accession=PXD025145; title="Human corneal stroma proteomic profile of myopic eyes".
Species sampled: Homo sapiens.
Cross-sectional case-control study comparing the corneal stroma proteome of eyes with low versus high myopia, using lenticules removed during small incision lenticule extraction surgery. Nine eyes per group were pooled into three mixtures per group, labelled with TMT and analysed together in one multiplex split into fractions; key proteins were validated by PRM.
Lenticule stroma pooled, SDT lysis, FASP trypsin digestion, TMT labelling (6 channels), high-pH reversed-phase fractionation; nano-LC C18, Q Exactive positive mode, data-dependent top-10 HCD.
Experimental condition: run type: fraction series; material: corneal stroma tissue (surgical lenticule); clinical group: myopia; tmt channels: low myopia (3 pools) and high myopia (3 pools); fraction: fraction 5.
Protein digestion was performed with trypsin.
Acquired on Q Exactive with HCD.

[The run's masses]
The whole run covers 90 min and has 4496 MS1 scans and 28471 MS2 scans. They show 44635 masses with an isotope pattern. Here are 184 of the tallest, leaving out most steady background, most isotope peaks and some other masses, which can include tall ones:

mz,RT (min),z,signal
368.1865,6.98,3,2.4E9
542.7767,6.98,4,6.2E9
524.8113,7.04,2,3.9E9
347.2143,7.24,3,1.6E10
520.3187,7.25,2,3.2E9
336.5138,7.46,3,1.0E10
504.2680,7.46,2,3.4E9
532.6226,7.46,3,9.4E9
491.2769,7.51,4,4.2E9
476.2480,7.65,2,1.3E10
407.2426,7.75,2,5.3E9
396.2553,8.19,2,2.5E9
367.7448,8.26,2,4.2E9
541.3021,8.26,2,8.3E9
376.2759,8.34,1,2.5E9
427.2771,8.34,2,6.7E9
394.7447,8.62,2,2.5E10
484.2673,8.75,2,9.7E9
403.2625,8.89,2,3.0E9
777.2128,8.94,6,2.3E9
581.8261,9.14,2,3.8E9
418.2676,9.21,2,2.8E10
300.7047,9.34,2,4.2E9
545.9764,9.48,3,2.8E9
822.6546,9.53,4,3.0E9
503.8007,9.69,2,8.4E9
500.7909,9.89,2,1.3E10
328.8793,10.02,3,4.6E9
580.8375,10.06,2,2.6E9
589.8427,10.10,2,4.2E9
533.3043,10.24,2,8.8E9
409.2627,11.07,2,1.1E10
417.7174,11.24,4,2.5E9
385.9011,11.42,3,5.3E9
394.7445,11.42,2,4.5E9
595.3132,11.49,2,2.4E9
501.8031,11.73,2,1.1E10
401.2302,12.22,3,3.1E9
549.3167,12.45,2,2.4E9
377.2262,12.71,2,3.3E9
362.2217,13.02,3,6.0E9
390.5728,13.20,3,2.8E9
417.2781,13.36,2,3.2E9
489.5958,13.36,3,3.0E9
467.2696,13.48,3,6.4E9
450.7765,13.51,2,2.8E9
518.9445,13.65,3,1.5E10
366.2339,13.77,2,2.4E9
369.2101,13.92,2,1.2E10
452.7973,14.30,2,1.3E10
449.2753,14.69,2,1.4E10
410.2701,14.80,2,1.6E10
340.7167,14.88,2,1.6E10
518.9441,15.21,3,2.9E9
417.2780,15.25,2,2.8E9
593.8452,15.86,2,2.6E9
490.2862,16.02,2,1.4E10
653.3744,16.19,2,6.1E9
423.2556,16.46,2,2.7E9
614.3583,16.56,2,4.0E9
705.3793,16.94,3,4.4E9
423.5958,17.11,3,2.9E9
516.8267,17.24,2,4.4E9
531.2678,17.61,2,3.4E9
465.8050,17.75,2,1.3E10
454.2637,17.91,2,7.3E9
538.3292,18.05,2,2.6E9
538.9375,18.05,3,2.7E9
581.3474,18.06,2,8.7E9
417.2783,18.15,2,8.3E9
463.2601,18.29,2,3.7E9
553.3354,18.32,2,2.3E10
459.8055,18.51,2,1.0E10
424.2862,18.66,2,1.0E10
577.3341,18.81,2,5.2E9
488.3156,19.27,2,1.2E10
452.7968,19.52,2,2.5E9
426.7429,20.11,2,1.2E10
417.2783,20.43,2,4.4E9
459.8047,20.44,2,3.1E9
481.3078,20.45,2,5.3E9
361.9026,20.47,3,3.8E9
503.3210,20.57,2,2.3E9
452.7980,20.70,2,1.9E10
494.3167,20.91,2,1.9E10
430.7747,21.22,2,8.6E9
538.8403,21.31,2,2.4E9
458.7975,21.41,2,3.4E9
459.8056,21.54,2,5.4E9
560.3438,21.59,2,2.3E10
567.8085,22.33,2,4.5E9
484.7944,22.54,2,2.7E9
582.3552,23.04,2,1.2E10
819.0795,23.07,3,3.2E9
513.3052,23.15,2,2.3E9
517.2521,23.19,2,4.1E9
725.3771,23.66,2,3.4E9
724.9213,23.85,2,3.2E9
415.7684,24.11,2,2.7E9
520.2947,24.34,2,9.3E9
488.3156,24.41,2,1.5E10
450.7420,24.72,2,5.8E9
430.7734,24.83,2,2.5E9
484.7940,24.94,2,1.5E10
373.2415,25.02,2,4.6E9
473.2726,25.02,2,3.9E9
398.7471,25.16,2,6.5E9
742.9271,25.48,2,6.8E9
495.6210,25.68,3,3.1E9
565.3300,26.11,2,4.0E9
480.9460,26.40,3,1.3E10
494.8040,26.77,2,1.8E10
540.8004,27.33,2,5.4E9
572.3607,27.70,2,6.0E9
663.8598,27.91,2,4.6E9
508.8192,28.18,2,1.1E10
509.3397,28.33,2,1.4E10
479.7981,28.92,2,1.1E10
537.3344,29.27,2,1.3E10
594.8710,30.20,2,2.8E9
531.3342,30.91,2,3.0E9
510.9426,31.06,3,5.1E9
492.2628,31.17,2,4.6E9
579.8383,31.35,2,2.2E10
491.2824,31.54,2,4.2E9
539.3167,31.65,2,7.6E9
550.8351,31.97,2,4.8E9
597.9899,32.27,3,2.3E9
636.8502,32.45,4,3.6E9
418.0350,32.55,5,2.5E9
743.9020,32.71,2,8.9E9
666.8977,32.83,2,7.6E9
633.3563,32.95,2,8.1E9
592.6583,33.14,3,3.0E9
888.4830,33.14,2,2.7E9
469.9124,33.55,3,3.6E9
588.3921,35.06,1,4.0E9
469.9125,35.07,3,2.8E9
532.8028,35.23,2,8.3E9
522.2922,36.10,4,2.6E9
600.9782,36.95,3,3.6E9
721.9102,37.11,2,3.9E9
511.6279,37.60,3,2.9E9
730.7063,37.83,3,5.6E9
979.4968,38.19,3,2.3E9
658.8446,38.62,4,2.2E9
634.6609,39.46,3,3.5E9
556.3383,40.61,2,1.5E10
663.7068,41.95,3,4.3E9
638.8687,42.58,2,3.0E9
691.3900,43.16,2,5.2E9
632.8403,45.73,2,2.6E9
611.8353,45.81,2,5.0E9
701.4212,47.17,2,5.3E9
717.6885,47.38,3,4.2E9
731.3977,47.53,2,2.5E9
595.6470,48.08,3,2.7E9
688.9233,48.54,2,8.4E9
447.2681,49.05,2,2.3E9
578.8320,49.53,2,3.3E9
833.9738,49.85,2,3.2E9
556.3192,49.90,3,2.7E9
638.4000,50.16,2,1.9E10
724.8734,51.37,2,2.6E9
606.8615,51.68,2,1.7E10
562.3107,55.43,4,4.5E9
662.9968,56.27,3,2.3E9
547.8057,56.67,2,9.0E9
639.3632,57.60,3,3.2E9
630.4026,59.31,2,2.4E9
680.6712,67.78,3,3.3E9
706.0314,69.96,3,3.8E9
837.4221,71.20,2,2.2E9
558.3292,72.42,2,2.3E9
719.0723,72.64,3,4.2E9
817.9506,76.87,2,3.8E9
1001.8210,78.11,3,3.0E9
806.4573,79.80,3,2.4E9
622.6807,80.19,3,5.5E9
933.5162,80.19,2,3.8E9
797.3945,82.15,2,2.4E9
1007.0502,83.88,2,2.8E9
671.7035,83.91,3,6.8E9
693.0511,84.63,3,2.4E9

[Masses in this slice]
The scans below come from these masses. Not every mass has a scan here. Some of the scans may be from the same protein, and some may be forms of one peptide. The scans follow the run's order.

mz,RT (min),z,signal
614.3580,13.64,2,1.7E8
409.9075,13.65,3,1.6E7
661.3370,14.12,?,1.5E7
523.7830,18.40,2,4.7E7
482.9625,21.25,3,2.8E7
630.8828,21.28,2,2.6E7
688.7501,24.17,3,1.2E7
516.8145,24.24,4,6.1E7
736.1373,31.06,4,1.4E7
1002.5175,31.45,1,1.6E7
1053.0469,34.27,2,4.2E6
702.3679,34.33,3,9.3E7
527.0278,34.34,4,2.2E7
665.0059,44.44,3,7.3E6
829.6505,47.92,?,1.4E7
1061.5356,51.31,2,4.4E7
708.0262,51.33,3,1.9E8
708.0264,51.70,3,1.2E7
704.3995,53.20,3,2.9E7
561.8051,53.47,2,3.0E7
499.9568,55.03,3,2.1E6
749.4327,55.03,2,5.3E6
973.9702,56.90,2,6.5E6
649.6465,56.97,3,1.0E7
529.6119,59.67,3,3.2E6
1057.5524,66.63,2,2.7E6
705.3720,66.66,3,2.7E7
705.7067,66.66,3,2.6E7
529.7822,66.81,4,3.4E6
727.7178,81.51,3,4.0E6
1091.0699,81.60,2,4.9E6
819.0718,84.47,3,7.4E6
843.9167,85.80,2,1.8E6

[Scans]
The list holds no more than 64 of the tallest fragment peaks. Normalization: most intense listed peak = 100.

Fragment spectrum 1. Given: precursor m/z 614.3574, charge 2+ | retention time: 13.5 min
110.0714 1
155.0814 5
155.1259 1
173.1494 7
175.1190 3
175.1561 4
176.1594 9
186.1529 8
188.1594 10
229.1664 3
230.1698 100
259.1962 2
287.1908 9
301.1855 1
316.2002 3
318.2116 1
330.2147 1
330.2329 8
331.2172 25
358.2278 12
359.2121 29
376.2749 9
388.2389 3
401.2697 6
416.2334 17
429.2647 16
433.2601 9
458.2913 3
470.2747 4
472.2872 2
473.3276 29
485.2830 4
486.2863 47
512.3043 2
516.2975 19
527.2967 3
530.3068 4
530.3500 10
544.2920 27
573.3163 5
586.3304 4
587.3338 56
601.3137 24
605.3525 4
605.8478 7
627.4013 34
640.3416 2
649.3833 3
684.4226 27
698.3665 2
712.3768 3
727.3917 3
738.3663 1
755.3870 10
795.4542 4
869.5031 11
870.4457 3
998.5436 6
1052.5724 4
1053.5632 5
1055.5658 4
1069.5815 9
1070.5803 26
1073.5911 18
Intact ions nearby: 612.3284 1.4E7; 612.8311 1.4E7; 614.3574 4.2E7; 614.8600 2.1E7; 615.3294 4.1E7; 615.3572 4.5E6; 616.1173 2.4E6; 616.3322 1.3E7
Fragment matches:
230.1698  cleaved tag
331.2172  a1
359.2121  b1
376.2749  y1
388.2389  a2
416.2334  b2
473.3276  y2
516.2975  a3
530.3500  y3
544.2920  b3
573.3163  a4
601.3137  b4
605.3525  parent-H2O^2
605.8478  parent-NH3^2
627.4013  y4
684.4226  y5
698.3665  b5
727.3917  a6
738.3663  b6-NH3
755.3870  b6
795.4542  y6-NH3
869.5031  y7
Best hit: (tmt)-EGQGPGPK(tmt) (99%)
Source protein: Procollagen C-endopeptidase enhancer 1 (PCOLCE, Q15113)

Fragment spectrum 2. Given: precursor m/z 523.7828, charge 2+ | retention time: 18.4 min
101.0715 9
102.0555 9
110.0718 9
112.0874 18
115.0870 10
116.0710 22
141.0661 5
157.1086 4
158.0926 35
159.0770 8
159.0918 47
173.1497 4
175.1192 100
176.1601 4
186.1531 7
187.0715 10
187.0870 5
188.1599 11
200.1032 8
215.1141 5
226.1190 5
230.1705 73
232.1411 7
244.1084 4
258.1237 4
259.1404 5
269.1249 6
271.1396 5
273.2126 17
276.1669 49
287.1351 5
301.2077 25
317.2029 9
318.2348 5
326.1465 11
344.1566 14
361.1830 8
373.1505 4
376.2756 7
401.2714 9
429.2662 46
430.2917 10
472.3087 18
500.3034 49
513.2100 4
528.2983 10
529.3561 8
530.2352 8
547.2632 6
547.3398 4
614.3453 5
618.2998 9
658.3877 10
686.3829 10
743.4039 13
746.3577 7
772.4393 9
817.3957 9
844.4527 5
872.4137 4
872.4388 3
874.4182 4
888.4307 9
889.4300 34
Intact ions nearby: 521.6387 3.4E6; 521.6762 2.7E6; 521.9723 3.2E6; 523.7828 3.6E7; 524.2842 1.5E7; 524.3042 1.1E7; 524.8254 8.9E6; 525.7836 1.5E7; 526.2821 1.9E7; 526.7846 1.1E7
Fragment matches:
101.0715  imm. Q
102.0555  imm. E
112.0874  imm. R-NH3
157.1086  y1-H2O
158.0926  y1-NH3
159.0770  int. GE-CO
159.0918  imm. W
175.1192  y1
187.0715  int. GE
200.1032  int. QA
230.1705  cleaved tag
244.1084  int. WG
258.1237  int. AW
273.2126  a1
287.1351  y2-NH3
301.2077  b1
344.1566  y3-NH3
361.1830  y3
373.1505  int. WGE
401.2714  a2
429.2662  b2
472.3087  a3
500.3034  b3
530.2352  y4-NH3
547.2632  y4
618.2998  y5
658.3877  a4
686.3829  b4
743.4039  b5
746.3577  y6
844.4527  a6
872.4388  b6
Best hit: (tmt)-AQAWGER (99%)
Source protein: Apolipoprotein E (APOE, P02649)

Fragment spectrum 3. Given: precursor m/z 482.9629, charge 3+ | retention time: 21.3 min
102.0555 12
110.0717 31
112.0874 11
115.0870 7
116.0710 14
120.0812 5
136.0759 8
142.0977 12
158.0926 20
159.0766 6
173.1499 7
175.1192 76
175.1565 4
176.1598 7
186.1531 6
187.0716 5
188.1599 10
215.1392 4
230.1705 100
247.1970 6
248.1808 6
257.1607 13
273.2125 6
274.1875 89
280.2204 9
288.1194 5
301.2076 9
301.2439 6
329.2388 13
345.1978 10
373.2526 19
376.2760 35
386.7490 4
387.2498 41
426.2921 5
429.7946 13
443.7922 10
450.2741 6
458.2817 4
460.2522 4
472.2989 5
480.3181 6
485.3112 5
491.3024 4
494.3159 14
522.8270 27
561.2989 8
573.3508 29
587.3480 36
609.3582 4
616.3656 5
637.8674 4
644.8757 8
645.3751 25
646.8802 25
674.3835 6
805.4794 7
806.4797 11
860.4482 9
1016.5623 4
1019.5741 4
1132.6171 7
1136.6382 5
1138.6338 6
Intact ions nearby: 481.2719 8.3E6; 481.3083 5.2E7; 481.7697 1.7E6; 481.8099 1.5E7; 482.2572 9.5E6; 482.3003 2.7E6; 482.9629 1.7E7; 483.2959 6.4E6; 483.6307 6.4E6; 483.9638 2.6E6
Fragment matches:
102.0555  imm. E
112.0874  imm. R-NH3
158.0926  y1-NH3
175.1192  y1
230.1705  cleaved tag
257.1607  y2-NH3
274.1875  y2
288.1194  int. TGE
387.2498  b3^2
443.7922  b4^2
460.2522  y4
485.3112  b5-H2O^2
494.3159  b5^2
522.8270  b6^2
561.2989  y5
587.3480  b7^2
674.3835  y6
860.4482  y8
Best hit: (tmt)-K(tmt)GEITGEVR (75%) / (tmt)-K(tmt)GELTGEVR (25%)
Source protein: Filamin-A (FLNA, P21333) (or a close relative)

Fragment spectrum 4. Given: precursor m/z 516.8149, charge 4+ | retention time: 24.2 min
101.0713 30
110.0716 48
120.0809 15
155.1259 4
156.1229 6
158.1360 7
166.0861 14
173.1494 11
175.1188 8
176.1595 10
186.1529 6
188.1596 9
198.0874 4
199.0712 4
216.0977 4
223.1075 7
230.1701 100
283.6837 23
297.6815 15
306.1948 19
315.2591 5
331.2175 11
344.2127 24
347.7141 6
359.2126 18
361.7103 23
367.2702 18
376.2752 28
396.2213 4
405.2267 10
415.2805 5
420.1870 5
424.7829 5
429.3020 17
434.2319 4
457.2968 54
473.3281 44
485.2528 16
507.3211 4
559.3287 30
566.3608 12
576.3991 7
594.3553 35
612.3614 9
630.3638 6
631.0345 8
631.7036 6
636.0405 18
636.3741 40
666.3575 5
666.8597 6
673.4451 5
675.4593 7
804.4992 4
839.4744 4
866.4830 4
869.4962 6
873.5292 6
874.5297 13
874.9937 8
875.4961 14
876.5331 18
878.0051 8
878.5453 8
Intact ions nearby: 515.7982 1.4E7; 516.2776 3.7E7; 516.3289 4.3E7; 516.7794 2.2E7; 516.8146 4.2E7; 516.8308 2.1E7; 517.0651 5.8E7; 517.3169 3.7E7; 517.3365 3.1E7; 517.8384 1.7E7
Fragment matches:
230.1701  cleaved tag
315.2591  a1
367.2702  y2^2
376.2752  y1
415.2805  b3^2
424.7829  y3^2
666.3575  b7^2
666.8597  b7^2 iso1
Best hit: (tmt)-LK(tmt)EEEEDK(tmt)K(tmt) (90%)
Source protein: Calreticulin (CALR, P27797)

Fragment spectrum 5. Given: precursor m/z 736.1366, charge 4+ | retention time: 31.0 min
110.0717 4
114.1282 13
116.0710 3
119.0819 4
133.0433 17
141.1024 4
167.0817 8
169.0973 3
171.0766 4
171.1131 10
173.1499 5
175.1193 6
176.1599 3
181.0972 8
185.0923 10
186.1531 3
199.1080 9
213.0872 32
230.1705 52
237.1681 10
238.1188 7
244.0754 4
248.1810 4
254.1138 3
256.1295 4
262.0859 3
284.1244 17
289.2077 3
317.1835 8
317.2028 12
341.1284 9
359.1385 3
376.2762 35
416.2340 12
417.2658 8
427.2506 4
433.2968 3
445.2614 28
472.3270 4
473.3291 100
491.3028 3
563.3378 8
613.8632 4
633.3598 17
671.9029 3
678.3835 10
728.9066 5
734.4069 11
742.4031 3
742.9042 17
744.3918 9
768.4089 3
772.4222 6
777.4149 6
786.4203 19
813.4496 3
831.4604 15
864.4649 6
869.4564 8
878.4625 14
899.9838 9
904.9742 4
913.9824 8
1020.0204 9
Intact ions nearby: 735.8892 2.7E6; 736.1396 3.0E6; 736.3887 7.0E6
Fragment matches:
133.0433  imm. C(cam)
141.1024  int. AP-CO
167.0817  int. SP-H2O
169.0973  int. AP
171.1131  int. PT-CO
181.0972  int. PT-H2O
185.0923  int. SP
199.1080  int. PT
213.0872  int. PD
230.1705  cleaved tag
237.1681  y2^2
238.1188  int. PSA-H2O
244.0754  int. TC(cam)-H2O
256.1295  int. PSA
262.0859  int. TC(cam)
284.1244  int. APD
289.2077  a1
317.1835  y3^2
317.2028  b1
341.1284  int. PTC(cam)-H2O
359.1385  int. PTC(cam)
376.2762  y1
416.2340  y5^2
417.2658  a2
427.2506  b2-H2O
445.2614  b2
473.3291  y2
563.3378  b6^2
613.8632  b7^2
633.3598  y3
678.3835  b8^2
734.4069  y4
742.9042  b9^2
768.4089  b5
777.4149  b10-H2O^2
786.4203  b10^2
813.4496  y5-H2O
831.4604  y5
869.4564  b12-H2O^2
878.4625  b12^2
904.9742  b13-H2O^2
913.9824  b13^2
1020.0204  b15^2
Best hit: (tmt)-SQPPEK(tmt)TEESPSAPDAPTC(cam)PK(tmt) selected as M+1 (99%)
Source protein: Procollagen C-endopeptidase enhancer 1 (PCOLCE, Q15113)

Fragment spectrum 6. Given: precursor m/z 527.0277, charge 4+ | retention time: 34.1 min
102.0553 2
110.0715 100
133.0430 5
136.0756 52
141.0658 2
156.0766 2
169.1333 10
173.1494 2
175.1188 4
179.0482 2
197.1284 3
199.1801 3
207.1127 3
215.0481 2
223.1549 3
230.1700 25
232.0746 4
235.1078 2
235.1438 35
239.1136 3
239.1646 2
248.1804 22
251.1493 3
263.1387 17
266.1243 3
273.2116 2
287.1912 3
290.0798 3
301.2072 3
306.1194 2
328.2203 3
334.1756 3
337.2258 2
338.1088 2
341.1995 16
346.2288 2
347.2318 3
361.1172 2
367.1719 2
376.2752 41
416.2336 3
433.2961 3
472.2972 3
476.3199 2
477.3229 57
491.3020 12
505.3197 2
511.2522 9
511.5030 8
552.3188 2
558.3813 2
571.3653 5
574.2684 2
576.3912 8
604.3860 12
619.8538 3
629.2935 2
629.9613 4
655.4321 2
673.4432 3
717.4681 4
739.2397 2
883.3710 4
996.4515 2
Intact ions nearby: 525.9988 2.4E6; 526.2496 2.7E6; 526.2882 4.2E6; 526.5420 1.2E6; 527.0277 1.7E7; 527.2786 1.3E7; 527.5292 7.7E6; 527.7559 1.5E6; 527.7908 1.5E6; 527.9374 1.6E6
Fragment matches:
102.0553  imm. E
110.0715  imm. H
133.0430  imm. C(cam)
136.0756  imm. Y
169.1333  int. PV-CO
197.1284  int. PV
207.1127  int. YA-CO
230.1700  cleaved tag
232.0746  int. AC(cam)
235.1078  int. YA
235.1438  a2
239.1136  int. TH
239.1646  y2^2
263.1387  b2
266.1243  int. HQ
290.0798  int. C(cam)E
328.2203  y4-H2O^2
334.1756  b3
337.2258  y4^2
361.1172  int. AC(cam)E
367.1719  int. THQ
376.2752  y1
477.3229  y2
558.3813  y3-H2O
576.3912  y3
655.4321  y4-H2O
673.4432  y4
Best hit: VYAC(cam)EVTHQGLSSPVTK(tmt) (85%)
Source protein: Immunoglobulin kappa light chain (P0DOX7) (or a close relative)

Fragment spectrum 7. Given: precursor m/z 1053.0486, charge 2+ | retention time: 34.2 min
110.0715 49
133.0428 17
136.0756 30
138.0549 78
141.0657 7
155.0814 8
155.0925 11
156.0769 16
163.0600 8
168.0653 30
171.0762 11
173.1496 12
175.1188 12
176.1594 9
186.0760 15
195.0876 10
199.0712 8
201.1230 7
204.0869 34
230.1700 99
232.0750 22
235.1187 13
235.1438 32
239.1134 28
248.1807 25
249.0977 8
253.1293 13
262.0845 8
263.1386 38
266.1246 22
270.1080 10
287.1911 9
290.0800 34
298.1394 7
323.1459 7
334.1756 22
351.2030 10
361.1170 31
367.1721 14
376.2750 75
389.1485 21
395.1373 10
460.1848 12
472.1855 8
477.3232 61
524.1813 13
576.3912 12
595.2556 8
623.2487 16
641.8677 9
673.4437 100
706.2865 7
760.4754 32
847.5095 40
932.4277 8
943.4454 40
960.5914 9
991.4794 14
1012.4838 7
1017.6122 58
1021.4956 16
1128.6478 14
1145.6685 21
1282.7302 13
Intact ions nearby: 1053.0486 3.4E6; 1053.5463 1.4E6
Same neutral mass as scan 6, at another charge and at about the same time. Recurring here: scan 6's b2, b3, y1, y2, y3 and y4.
Fragment matches:
110.0715  imm. H
133.0428  imm. C(cam)
136.0756  imm. Y
201.1230  int. VT
230.1700  cleaved tag
232.0750  int. AC(cam)
235.1438  a2
239.1134  int. TH
262.0845  int. C(cam)E-CO
263.1386  b2
266.1246  int. HQ
290.0800  int. C(cam)E
323.1459  int. HQG
334.1756  b3
361.1170  int. AC(cam)E
367.1721  int. THQ
376.2750  y1
389.1485  int. C(cam)EV
395.1373  int. YAC(cam)
460.1848  int. AC(cam)EV
477.3232  y2
524.1813  int. YAC(cam)E
576.3912  y3
595.2556  a5
623.2487  b5
641.8677  y10^2
673.4437  y4
760.4754  y5
847.5095  y6
960.5914  y7
1017.6122  y8
1128.6478  y9-NH3
1145.6685  y9
1282.7302  y10
Best hit: VYAC(cam)EVTHQGLSSPVTK(tmt) (99%)
Source protein: Immunoglobulin kappa light chain (P0DOX7) (or a close relative)

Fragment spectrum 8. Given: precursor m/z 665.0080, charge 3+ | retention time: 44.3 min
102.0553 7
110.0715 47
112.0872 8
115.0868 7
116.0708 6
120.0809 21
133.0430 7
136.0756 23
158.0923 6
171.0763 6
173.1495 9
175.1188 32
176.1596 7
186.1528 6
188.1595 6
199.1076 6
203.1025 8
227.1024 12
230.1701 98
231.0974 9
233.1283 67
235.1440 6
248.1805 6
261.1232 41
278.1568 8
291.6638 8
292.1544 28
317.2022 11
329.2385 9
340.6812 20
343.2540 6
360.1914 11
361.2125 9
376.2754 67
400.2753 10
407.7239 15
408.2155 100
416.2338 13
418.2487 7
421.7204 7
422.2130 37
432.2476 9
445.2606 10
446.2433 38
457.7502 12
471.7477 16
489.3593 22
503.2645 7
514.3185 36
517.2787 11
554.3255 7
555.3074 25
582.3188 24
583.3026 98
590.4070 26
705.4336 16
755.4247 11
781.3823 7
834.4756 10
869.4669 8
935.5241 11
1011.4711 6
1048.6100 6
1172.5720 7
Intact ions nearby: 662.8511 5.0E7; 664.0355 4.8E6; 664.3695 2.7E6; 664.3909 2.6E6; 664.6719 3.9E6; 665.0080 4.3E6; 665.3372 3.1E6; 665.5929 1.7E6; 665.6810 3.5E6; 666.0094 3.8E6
Fragment matches:
102.0553  imm. E
112.0872  imm. R-NH3
136.0756  imm. Y
158.0923  y1-NH3
175.1188  y1
230.1701  cleaved tag
329.2385  b1
400.2753  b2
514.3185  b3
755.4247  b6
781.3823  y6
869.4669  b7
1011.4711  y8
Best hit: (tmt)-VANPSGNLTETYVQDR (80%)
Source protein: Filamin-A (FLNA, P21333), if the peptide is right
Apparently also in the isolation window: (tmt)-SQHPYVLTEDTLK(tmt), 3+, precursor 663.71. Ions: y1 376.2754, b2 445.2606, y2 489.3593, b3 582.3188, y3 590.4070, y4 705.4336, y5 834.4756, y6 935.5241, y7 1048.6100

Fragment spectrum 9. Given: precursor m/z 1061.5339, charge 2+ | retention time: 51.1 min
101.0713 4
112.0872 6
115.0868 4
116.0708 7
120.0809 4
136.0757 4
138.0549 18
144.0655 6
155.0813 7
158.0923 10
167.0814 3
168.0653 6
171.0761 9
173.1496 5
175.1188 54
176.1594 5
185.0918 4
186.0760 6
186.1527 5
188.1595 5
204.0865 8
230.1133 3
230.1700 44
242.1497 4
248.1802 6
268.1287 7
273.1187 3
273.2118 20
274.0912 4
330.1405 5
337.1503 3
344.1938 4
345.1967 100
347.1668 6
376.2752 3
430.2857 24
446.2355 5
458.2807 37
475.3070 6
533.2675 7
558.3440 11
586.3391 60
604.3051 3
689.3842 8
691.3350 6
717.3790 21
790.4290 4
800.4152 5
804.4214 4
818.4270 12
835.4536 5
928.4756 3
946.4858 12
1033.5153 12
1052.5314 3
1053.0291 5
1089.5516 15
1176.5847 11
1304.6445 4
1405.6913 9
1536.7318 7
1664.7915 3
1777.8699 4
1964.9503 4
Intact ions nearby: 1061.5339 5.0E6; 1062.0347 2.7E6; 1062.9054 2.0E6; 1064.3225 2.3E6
Fragment matches:
101.0713  imm. Q
112.0872  imm. R-NH3
158.0923  y1-NH3
167.0814  int. SP-H2O
175.1188  y1
185.0918  int. SP
230.1133  int. TQ
230.1700  cleaved tag
242.1497  int. IQ
273.1187  y2-NH3
330.1405  y3-NH3
345.1967  b1
347.1668  y3
430.2857  a2
446.2355  y4
458.2807  b2
533.2675  y5
558.3440  a3
586.3391  b3
604.3051  y6
689.3842  a4
691.3350  y7
717.3790  b4
790.4290  a5
800.4152  b5-H2O
804.4214  y8
818.4270  b5
928.4756  b6-H2O
946.4858  b6
1033.5153  b7
1052.5314  parent-H2O^2
1053.0291  parent-NH3^2
1089.5516  y11
1176.5847  y12
1304.6445  y13
1405.6913  y14
1536.7318  y15
1664.7915  y16
1777.8699  y17
Best hit: (tmt)-DIQMTQSPSTLSASVGDR (99%)
Source protein: Immunoglobulin kappa light chain (P0DOX7) (or a close relative)

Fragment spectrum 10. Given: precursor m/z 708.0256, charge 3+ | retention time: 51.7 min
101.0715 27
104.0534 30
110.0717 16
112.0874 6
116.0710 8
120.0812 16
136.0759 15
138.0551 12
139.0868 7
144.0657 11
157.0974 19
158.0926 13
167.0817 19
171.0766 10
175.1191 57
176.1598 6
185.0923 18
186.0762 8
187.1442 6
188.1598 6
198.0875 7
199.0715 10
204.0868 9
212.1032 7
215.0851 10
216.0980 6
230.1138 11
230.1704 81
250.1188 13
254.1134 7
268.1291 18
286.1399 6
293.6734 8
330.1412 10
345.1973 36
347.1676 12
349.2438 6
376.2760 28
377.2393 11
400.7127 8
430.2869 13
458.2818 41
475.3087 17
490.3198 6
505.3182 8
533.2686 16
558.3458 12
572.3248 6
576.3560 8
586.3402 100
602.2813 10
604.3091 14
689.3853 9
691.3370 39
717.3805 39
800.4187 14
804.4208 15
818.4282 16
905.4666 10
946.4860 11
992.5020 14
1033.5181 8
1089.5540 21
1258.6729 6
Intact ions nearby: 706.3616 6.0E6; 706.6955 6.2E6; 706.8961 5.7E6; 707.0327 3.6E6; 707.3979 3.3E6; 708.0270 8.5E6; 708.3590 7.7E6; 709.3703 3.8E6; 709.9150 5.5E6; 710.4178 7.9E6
Same neutral mass as scan 9, in a different charge state. The peaks in common include scan 9's b7, y1, y3, y5, y6, y7, y8 and y11.
Fragment matches:
101.0715  imm. Q
104.0534  imm. M
112.0874  imm. R-NH3
157.0974  int. VG
158.0926  y1-NH3
167.0817  int. SP-H2O
175.1191  y1
185.0923  int. SP
198.0875  int. QS-H2O
212.1032  int. TQ-H2O
216.0980  int. QS
230.1138  int. TQ
230.1704  cleaved tag
268.1291  int. PST-H2O
286.1399  int. PST
330.1412  y3-NH3
345.1973  b1
347.1676  y3
430.2869  a2
458.2818  b2
533.2686  y5
558.3458  a3
586.3402  b3
604.3091  y6
689.3853  a4
691.3370  y7
717.3805  b4
800.4187  b5-H2O
804.4208  y8
818.4282  b5
905.4666  y9
946.4860  b6
992.5020  y10
1033.5181  b7
1089.5540  y11
Best hit: (tmt)-DIQMTQSPSTLSASVGDR (99%)
Source protein: Immunoglobulin kappa light chain (P0DOX7) (or a close relative)

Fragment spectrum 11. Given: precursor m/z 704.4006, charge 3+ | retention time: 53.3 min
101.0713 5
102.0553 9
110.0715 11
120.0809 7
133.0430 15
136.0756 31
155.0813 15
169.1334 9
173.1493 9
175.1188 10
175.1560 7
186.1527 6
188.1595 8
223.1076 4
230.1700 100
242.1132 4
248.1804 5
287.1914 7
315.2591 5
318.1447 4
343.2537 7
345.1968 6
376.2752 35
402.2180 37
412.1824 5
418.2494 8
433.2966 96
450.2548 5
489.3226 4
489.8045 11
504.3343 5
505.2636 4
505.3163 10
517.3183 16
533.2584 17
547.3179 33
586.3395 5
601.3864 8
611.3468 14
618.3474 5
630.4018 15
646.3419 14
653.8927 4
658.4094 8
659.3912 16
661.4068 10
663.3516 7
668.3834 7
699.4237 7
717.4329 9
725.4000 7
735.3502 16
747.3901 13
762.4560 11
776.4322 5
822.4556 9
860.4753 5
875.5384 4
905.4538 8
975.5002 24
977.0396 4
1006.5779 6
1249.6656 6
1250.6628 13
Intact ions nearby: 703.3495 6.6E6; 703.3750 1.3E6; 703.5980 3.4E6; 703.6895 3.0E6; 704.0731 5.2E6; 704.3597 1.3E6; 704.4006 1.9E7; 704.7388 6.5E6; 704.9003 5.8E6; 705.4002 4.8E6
Fragment matches:
101.0713  imm. Q
136.0756  imm. Y
230.1700  cleaved tag
315.2591  a1
343.2537  b1
376.2752  y1
433.2966  y2
489.8045  b4^2
547.3179  b5^2
611.3468  b6^2
663.3516  y4
776.4322  y5
Best hit: (tmt)-LYK(tmt)DDQLLDDGK(tmt) selected as M+1 (45%) / (tmt)-LYK(tmt)DDQ(deam)LLDDGK(tmt) (30%)
Source protein: Elongin-B (ELOB, Q15370), if the peptide is right

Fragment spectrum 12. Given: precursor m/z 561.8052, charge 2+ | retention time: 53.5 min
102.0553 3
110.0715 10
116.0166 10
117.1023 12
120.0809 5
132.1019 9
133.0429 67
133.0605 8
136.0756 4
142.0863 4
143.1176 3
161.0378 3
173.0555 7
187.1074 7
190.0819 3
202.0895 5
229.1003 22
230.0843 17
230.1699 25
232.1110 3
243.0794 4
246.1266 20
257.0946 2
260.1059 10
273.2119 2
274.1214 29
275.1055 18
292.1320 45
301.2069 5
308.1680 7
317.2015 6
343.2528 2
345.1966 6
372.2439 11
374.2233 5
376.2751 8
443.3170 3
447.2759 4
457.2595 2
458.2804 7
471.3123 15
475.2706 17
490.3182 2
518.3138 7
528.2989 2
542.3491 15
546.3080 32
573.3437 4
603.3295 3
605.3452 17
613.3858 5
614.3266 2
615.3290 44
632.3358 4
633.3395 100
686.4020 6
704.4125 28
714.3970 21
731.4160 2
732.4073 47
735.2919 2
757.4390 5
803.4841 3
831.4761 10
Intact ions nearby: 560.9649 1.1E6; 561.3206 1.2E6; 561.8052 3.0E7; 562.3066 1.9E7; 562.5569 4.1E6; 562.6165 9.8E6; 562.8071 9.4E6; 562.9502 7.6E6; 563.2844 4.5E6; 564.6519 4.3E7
Fragment matches:
132.1019  y1
133.0429  imm. C(cam)
187.1074  int. SV
230.1699  cleaved tag
232.1110  int. VC(cam)-CO
260.1059  int. VC(cam)
274.1214  y2-H2O
292.1320  y2
317.2015  b1
374.2233  b2
447.2759  a3
457.2595  b3-H2O
475.2706  b3
518.3138  a4
528.2989  b4-H2O
546.3080  b4
605.3452  a5
615.3290  b5-H2O
633.3395  b5
704.4125  a6
714.3970  b6-H2O
732.4073  b6
803.4841  a7
831.4761  b7
Best hit: (tmt)-SGTASVVC(cam)L (99%)
Source protein: Immunoglobulin kappa light chain (P0DOX7) (or a close relative)

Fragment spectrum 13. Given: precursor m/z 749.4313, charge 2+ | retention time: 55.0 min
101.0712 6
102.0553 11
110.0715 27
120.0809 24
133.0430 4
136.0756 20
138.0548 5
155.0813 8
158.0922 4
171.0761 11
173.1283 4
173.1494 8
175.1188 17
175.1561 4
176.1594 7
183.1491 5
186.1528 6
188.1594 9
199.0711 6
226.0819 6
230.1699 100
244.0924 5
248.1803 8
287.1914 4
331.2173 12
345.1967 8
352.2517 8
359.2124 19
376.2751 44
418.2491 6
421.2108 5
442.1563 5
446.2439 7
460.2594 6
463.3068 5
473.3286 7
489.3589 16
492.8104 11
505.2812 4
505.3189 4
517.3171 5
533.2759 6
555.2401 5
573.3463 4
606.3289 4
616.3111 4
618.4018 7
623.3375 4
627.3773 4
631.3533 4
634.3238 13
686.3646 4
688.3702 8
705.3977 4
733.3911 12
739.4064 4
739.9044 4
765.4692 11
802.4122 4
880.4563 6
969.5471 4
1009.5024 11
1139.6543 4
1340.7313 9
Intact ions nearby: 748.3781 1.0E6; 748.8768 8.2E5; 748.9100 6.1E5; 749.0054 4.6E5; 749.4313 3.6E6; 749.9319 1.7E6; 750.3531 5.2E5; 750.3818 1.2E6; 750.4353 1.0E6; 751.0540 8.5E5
Fragment matches:
102.0553  imm. E
120.0809  imm. F
230.1699  cleaved tag
331.2173  a1
359.2124  b1
376.2751  y1
418.2491  a2
446.2439  b2
489.3589  y2
505.2812  a3
533.2759  b3
606.3289  a4
616.3111  b4-H2O
618.4018  y3
634.3238  b4
705.3977  a5
733.3911  b5
765.4692  y4
880.4563  b6
1009.5024  b7
1139.6543  y8
Best hit: (tmt)-ESSTVFELK(tmt) (99%)
Source protein: Elongin-B (ELOB, Q15370)

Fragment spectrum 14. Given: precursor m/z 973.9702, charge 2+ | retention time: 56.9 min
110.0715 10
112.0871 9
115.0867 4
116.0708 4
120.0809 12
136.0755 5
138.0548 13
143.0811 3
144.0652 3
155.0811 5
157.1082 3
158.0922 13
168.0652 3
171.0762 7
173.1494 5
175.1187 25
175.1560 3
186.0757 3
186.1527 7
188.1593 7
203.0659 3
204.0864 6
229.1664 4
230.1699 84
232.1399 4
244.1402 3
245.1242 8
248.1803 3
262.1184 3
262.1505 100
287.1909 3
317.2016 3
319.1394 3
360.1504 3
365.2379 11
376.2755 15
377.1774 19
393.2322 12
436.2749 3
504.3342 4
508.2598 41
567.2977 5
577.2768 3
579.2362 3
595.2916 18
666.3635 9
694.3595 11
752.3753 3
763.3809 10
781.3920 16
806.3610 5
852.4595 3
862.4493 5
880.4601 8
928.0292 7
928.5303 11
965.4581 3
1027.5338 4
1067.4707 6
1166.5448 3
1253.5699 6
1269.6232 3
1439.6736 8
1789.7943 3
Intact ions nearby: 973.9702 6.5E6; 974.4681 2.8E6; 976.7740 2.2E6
Fragment matches:
112.0871  imm. R-NH3
120.0809  imm. F
136.0755  imm. Y
157.1082  y1-H2O
158.0922  y1-NH3
175.1187  y1
203.0659  int. DS
230.1699  cleaved tag
244.1402  y2-H2O
245.1242  y2-NH3
262.1184  int. FN
262.1505  y2
319.1394  int. FNG
360.1504  y3-NH3
365.2379  a1
377.1774  y3
393.2322  b1
508.2598  b2
567.2977  a3
577.2768  b3-H2O
579.2362  y5
595.2916  b3
666.3635  a4
694.3595  b4
763.3809  b5-H2O
781.3920  b5
806.3610  y8
852.4595  a6
862.4493  b6-H2O
880.4601  b6
965.4581  parent-NH3^2
1027.5338  b7
1067.4707  y10
1166.5448  y11
1253.5699  y12
1269.6232  b10
1439.6736  y14
Best hit: (tmt)-YDSVSVFNGAVSDDSR (99%)
Source protein: Procollagen C-endopeptidase enhancer 1 (PCOLCE, Q15113)

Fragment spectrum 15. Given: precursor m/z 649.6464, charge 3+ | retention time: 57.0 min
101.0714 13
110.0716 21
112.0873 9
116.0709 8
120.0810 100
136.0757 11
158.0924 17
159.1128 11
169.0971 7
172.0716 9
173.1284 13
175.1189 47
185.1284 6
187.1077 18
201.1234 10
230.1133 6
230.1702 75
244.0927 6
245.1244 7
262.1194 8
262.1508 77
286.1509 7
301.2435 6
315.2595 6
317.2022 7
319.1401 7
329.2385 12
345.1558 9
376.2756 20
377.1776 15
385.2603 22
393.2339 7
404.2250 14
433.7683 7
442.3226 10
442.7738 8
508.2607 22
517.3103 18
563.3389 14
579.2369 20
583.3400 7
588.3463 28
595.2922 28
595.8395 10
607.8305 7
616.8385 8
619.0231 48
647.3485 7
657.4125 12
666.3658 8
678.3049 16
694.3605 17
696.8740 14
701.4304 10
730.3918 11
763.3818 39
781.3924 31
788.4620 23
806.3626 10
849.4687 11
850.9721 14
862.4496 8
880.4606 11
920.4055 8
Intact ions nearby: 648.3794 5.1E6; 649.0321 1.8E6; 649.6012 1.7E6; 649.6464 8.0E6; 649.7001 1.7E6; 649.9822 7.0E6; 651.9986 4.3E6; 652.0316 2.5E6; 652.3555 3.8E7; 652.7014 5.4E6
The same neutral mass as scan 14, in a different charge state and at about the same time. Recurring here: scan 14's b4, b5, b6, y1, y2, y3, y5 and y8.
Fragment matches:
112.0873  imm. R-NH3
120.0810  imm. F
136.0757  imm. Y
158.0924  y1-NH3
159.1128  int. SV-CO
169.0971  int. SV-H2O
172.0716  int. NG
175.1189  y1
187.1077  int. SV
230.1702  cleaved tag
245.1244  y2-NH3
262.1194  int. FN
262.1508  y2
319.1401  int. FNG
377.1776  y3
393.2339  b1
508.2607  b2
579.2369  y5
595.2922  b3
666.3658  a4
678.3049  y6
694.3605  b4
763.3818  b5-H2O
781.3924  b5
806.3626  y8
862.4496  b6-H2O
880.4606  b6
920.4055  y9
Best hit: (tmt)-YDSVSVFNGAVSDDSR (99%)
Source protein: Procollagen C-endopeptidase enhancer 1 (PCOLCE, Q15113)

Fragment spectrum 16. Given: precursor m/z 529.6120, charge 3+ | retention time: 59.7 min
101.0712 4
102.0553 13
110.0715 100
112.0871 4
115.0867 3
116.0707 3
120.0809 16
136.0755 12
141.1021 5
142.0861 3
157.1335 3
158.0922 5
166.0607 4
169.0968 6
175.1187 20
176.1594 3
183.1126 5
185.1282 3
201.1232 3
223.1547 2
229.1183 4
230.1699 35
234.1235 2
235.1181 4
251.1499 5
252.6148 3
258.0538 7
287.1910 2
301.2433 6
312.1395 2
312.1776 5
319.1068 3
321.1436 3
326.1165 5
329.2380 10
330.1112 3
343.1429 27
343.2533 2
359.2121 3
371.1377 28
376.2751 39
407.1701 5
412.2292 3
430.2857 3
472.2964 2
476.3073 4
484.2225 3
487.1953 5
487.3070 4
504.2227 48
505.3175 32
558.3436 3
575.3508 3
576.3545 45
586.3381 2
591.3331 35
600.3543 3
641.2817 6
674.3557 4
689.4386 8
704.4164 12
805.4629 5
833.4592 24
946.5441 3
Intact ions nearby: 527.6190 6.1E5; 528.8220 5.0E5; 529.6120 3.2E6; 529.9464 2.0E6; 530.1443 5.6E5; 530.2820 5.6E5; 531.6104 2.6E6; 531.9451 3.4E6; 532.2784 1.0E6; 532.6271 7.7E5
Fragment matches: none
Best hit: no peptide assigned

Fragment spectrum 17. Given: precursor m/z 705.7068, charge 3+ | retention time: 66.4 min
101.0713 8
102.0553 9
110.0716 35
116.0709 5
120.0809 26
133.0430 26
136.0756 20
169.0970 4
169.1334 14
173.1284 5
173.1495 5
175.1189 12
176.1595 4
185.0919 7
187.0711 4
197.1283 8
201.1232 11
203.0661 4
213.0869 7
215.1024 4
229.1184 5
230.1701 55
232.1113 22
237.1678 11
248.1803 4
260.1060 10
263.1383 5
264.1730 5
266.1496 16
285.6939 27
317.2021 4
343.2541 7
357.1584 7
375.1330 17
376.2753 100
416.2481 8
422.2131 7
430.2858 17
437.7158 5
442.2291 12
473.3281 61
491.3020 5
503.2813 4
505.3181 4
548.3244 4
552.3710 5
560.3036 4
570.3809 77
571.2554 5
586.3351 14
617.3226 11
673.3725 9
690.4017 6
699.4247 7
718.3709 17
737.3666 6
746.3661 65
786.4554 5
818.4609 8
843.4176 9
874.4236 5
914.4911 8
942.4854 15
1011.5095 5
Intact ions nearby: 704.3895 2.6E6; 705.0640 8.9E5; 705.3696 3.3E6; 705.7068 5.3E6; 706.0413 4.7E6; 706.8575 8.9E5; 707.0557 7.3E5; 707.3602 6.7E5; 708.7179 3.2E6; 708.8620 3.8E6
Fragment matches:
102.0553  imm. E
133.0430  imm. C(cam)
169.1334  int. PV-CO
185.0919  int. DP-CO
187.0711  int. GE
197.1283  int. PV
201.1232  int. DI-CO
213.0869  int. DP
215.1024  int. VD
229.1184  int. DI
230.1701  cleaved tag
232.1113  int. VC(cam)-CO
237.1678  y2^2
260.1060  int. VC(cam)
285.6939  y3^2
357.1584  int. PVC(cam)
375.1330  int. C(cam)VD
376.2753  y1
416.2481  b1
473.3281  y2
503.2813  b2
552.3710  y3-H2O
560.3036  b3
570.3809  y3
571.2554  int. PVC(cam)VD
617.3226  b4
718.3709  a5
746.3661  b5
843.4176  b6
914.4911  a7
942.4854  b7
Best hit: (tmt)-WSGGEPVC(cam)VDIDPPK(tmt) selected as M+1 (99%)
Source protein: Sushi repeat-containing protein SRPX2 (SRPX2, O60687)

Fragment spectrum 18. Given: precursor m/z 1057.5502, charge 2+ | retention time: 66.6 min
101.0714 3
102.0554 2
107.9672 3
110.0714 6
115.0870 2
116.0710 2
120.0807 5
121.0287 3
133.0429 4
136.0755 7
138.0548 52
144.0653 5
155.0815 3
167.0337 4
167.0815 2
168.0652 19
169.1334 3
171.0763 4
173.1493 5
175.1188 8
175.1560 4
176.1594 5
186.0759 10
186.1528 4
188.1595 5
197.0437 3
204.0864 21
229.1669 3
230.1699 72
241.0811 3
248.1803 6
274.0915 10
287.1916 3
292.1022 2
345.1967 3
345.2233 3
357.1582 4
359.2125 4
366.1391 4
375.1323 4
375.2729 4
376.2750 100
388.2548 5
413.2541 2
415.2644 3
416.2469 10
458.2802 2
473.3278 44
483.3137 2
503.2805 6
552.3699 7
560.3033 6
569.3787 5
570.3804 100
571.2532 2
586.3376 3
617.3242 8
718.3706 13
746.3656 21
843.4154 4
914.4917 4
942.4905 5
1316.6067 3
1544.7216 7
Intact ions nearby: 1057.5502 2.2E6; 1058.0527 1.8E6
Fragment matches:
102.0554  imm. E
133.0429  imm. C(cam)
230.1699  cleaved tag
357.1582  int. PVC(cam)
375.1323  int. C(cam)VD
376.2750  y1
388.2548  a1
416.2469  b1
473.3278  y2
503.2805  b2
552.3699  y3-H2O
560.3033  b3
570.3804  y3
571.2532  int. PVC(cam)VD
617.3242  b4
718.3706  a5
746.3656  b5
843.4154  b6
914.4917  a7
942.4905  b7
1316.6067  b10
1544.7216  b12
Best hit: (tmt)-WSGGEPVC(cam)VDIDPPK(tmt) (99%)
Source protein: Sushi repeat-containing protein SRPX2 (SRPX2, O60687)

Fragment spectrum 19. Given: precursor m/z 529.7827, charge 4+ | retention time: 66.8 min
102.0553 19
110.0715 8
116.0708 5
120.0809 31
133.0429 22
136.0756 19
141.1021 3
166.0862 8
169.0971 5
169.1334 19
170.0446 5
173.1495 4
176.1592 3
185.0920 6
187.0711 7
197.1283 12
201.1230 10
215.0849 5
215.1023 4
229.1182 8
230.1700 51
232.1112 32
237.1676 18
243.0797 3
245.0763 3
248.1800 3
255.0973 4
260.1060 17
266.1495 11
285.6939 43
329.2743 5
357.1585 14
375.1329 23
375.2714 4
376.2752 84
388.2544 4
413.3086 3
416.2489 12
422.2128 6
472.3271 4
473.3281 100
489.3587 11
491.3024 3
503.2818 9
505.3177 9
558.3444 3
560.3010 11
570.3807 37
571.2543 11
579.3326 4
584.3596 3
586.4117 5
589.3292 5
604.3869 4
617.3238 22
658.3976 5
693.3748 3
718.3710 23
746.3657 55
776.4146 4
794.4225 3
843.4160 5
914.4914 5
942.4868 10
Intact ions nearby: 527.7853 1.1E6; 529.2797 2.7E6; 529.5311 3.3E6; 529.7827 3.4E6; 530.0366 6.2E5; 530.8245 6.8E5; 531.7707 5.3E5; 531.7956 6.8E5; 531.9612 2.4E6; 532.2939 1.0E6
Fragment matches:
102.0553  imm. E
133.0429  imm. C(cam)
169.1334  int. PV-CO
187.0711  int. GE
197.1283  int. PV
201.1230  int. DI-CO
215.1023  int. VD
229.1182  int. DI
230.1700  cleaved tag
232.1112  int. VC(cam)-CO
237.1676  y2^2
260.1060  int. VC(cam)
285.6939  y3^2
357.1585  int. PVC(cam)
375.1329  int. C(cam)VD
376.2752  y1
388.2544  a1
416.2489  b1
473.3281  y2
503.2818  b2
560.3010  b3
570.3807  y3
571.2543  int. PVC(cam)VD
589.3292  a4
617.3238  b4
718.3710  a5
746.3657  b5
843.4160  b6
914.4914  a7
942.4868  b7
Best hit: (tmt)-WSGGEPVC(cam)VDIDPPK(tmt) selected as M+2 (99%)
Source protein: Sushi repeat-containing protein SRPX2 (SRPX2, O60687)

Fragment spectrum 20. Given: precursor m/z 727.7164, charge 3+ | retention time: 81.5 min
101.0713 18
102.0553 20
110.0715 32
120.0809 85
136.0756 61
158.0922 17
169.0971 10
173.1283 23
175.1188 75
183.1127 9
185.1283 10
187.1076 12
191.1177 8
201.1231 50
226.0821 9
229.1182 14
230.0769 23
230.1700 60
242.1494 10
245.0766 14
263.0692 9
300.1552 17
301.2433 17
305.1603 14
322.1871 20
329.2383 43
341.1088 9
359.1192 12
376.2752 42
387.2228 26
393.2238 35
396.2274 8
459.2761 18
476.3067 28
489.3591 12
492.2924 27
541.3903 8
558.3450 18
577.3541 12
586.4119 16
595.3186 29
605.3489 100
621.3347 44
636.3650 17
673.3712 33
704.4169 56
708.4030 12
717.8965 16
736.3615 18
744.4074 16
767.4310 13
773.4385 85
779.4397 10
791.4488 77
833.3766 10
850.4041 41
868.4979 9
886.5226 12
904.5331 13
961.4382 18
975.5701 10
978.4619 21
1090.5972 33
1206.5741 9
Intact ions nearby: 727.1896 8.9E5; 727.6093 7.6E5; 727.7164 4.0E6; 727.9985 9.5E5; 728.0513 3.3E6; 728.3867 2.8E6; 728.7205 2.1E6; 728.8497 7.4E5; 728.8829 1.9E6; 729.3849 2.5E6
Fragment matches:
101.0713  imm. Q
102.0553  imm. E
120.0809  imm. F
158.0922  y1-NH3
169.0971  int. VS-H2O
173.1283  int. SL-CO
175.1188  y1
183.1127  int. SL-H2O
185.1283  int. LA
187.1076  int. VS
201.1231  int. SL
229.1182  int. EV
230.0769  int. ND
230.1700  cleaved tag
242.1494  int. LQ
245.0766  int. DE
300.1552  int. LAD
301.2433  a1
305.1603  y2-NH3
322.1871  y2
329.2383  b1
341.1088  int. NDE-H2O
359.1192  int. NDE
393.2238  y3
476.3067  b2
492.2924  y4
577.3541  a3
605.3489  b3
621.3347  y5
704.4169  b4
736.3615  y6
773.4385  b5-H2O
791.4488  b5
833.3766  y7-NH3
850.4041  y7
886.5226  b6-H2O
904.5331  b6
961.4382  y8-NH3
975.5701  b7
978.4619  y8
1090.5972  b8
1206.5741  y10
Best hit: (tmt)-VFEVSLADLQNDEVAFR (99%)
Source protein: Small ribosomal subunit protein eS1 (RPS3A, P61247)

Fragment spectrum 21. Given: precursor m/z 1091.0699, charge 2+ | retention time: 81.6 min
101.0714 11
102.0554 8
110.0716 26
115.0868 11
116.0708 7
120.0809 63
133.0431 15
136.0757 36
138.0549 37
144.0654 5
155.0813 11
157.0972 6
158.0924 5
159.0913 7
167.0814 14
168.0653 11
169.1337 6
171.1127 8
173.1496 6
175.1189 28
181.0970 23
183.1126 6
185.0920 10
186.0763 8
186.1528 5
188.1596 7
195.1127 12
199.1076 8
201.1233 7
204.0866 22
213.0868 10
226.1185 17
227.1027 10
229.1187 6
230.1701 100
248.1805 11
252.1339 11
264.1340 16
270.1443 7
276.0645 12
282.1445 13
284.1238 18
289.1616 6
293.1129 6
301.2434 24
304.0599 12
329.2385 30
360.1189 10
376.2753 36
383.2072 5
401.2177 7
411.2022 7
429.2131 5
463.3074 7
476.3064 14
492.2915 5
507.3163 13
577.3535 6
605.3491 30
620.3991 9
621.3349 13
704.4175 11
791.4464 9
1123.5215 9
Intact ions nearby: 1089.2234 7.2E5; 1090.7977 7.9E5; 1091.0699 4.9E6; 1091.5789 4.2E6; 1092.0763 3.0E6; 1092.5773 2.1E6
The same neutral mass as scan 20, at another charge and at about the same time. The peaks in common include that scan's b1, b2, b3, b4, b5, y1, y4 and y5.
Fragment matches:
101.0714  imm. Q
102.0554  imm. E
120.0809  imm. F
158.0924  y1-NH3
175.1189  y1
230.1701  cleaved tag
301.2434  a1
329.2385  b1
476.3064  b2
492.2915  y4
577.3535  a3
605.3491  b3
621.3349  y5
704.4175  b4
791.4464  b5
Best hit: (tmt)-VFEVSLADLQNDEVAFR (99%)
Source protein: Small ribosomal subunit protein eS1 (RPS3A, P61247)

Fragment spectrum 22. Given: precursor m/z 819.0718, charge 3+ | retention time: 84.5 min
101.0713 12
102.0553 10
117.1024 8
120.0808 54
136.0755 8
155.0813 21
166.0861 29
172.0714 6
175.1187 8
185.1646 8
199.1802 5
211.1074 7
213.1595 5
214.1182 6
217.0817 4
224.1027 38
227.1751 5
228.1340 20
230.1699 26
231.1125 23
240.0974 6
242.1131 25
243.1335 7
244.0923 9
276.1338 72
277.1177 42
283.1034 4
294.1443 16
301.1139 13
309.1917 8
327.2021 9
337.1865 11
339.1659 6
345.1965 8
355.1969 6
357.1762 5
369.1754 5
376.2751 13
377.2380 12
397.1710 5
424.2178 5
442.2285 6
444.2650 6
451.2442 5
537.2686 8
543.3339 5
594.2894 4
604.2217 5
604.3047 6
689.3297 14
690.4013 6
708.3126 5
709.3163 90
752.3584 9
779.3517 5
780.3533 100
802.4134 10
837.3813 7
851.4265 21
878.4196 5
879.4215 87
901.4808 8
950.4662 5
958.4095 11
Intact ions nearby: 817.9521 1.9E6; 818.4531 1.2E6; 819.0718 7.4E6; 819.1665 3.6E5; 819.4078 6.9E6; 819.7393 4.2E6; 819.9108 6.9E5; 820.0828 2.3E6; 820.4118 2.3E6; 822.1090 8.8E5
Fragment matches:
101.0713  imm. Q
102.0553  imm. E
120.0808  imm. F
155.0813  int. PG
166.0861  y1
172.0714  int. GN
185.1646  int. LV-CO
199.1802  int. LL-CO
213.1595  int. LV
217.0817  int. SE
224.1027  int. PGS-H2O
227.1751  int. LL
228.1340  int. VQ
230.1699  cleaved tag
242.1131  int. PGS
243.1335  int. EL
244.0923  int. NE
276.1338  y2-H2O
277.1177  y2-NH3
283.1034  int. EGN-H2O
294.1443  y2
301.1139  int. EGN
339.1659  int. NEL-H2O
355.1969  int. PGSI
357.1762  int. NEL
377.2380  b1
442.2285  int. PGSIS
537.2686  b2
594.2894  b3
709.3163  b4
752.3584  a5
780.3533  b5
851.4265  a6
879.4215  b6
901.4808  y8-H2O
Best hit: (tmt)-FC(cam)GDAVPGSISSEGNELLVQF (90%)
Source protein: Procollagen C-endopeptidase enhancer 1 (PCOLCE, Q15113)

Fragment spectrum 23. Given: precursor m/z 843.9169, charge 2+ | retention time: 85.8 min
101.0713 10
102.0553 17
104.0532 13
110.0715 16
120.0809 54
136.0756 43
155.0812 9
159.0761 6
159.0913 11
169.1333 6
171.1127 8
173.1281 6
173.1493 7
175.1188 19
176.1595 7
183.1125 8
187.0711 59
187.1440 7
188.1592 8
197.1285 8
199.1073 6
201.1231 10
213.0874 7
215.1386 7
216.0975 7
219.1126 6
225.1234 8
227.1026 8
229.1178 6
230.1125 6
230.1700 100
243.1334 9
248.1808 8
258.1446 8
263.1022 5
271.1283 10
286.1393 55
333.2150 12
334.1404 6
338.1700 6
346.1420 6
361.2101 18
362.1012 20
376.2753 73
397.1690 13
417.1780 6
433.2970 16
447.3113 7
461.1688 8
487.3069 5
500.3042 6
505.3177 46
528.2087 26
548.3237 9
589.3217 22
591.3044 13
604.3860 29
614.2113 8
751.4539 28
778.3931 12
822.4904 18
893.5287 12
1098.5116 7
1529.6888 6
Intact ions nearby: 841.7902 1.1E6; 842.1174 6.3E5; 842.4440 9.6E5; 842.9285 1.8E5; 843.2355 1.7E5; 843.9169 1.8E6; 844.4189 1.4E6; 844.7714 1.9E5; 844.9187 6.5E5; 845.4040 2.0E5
Fragment matches: none
Best hit: unassigned

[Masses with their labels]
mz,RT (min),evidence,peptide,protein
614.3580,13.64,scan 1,(tmt)-EGQGPGPK(tmt),PCOLCE
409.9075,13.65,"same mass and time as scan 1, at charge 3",(tmt)-EGQGPGPK(tmt),PCOLCE
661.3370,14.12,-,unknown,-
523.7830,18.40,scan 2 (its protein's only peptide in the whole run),(tmt)-AQAWGER,APOE (rests on one peptide)
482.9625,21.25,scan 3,(tmt)-K(tmt)GEITGEVR (I or L uncertain),FLNA (or a close relative)
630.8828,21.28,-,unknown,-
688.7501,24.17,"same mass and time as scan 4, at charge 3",(tmt)-LK(tmt)EEEEDK(tmt)K(tmt),CALR
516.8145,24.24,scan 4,(tmt)-LK(tmt)EEEEDK(tmt)K(tmt),CALR
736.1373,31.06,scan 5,(tmt)-SQPPEK(tmt)TEESPSAPDAPTC(cam)PK(tmt) selected as M+1,PCOLCE
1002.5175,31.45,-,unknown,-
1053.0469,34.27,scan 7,VYAC(cam)EVTHQGLSSPVTK(tmt),Immunoglobulin kappa light chain (P0DOX7) (or a close relative)
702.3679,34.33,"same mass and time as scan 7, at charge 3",VYAC(cam)EVTHQGLSSPVTK(tmt),Immunoglobulin kappa light chain (P0DOX7) (or a close relative)
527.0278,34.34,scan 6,VYAC(cam)EVTHQGLSSPVTK(tmt),Immunoglobulin kappa light chain (P0DOX7) (or a close relative)
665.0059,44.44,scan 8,(tmt)-VANPSGNLTETYVQDR (uncertain),"FLNA, if the peptide is right"
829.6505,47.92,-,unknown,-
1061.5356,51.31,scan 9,(tmt)-DIQMTQSPSTLSASVGDR,Immunoglobulin kappa light chain (P0DOX7) (or a close relative)
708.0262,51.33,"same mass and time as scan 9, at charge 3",(tmt)-DIQMTQSPSTLSASVGDR,Immunoglobulin kappa light chain (P0DOX7) (or a close relative)
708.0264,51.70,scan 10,(tmt)-DIQMTQSPSTLSASVGDR,Immunoglobulin kappa light chain (P0DOX7) (or a close relative)
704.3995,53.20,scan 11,(tmt)-LYK(tmt)DDQLLDDGK(tmt) selected as M+1 (only a guess),"ELOB, if the peptide is right"
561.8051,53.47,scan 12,(tmt)-SGTASVVC(cam)L,Immunoglobulin kappa light chain (P0DOX7) (or a close relative)
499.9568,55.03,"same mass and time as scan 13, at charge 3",(tmt)-ESSTVFELK(tmt),ELOB
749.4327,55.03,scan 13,(tmt)-ESSTVFELK(tmt),ELOB
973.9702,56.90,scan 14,(tmt)-YDSVSVFNGAVSDDSR,PCOLCE
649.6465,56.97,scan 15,(tmt)-YDSVSVFNGAVSDDSR,PCOLCE
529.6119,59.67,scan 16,unknown,-
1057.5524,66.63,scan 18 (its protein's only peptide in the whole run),(tmt)-WSGGEPVC(cam)VDIDPPK(tmt),SRPX2 (rests on one peptide)
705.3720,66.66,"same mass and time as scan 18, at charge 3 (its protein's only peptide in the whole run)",(tmt)-WSGGEPVC(cam)VDIDPPK(tmt),SRPX2 (rests on one peptide)
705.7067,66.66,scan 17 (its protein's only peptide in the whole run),(tmt)-WSGGEPVC(cam)VDIDPPK(tmt) selected as M+1,SRPX2 (rests on one peptide)
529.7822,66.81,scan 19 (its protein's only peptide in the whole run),(tmt)-WSGGEPVC(cam)VDIDPPK(tmt) selected as M+2,SRPX2 (rests on one peptide)
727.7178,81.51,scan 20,(tmt)-VFEVSLADLQNDEVAFR,RPS3A
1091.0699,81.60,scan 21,(tmt)-VFEVSLADLQNDEVAFR,RPS3A
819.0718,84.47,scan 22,(tmt)-FC(cam)GDAVPGSISSEGNELLVQF,PCOLCE
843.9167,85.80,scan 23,unknown,-

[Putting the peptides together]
- Scans 1, 5, 14, 15 and 22: 4 peptides of Procollagen C-endopeptidase enhancer 1 (PCOLCE, Q15113). These scans cover residues 215-230, 235-255, 280-287 and 300-320 of its 449 residues.
- Scans 6, 7, 9, 10 and 12: 3 peptides of Immunoglobulin kappa light chain (P0DOX7). These scans cover residues 1-18, 127-135 and 191-207 of its 214 residues. Each could also come from a close relative.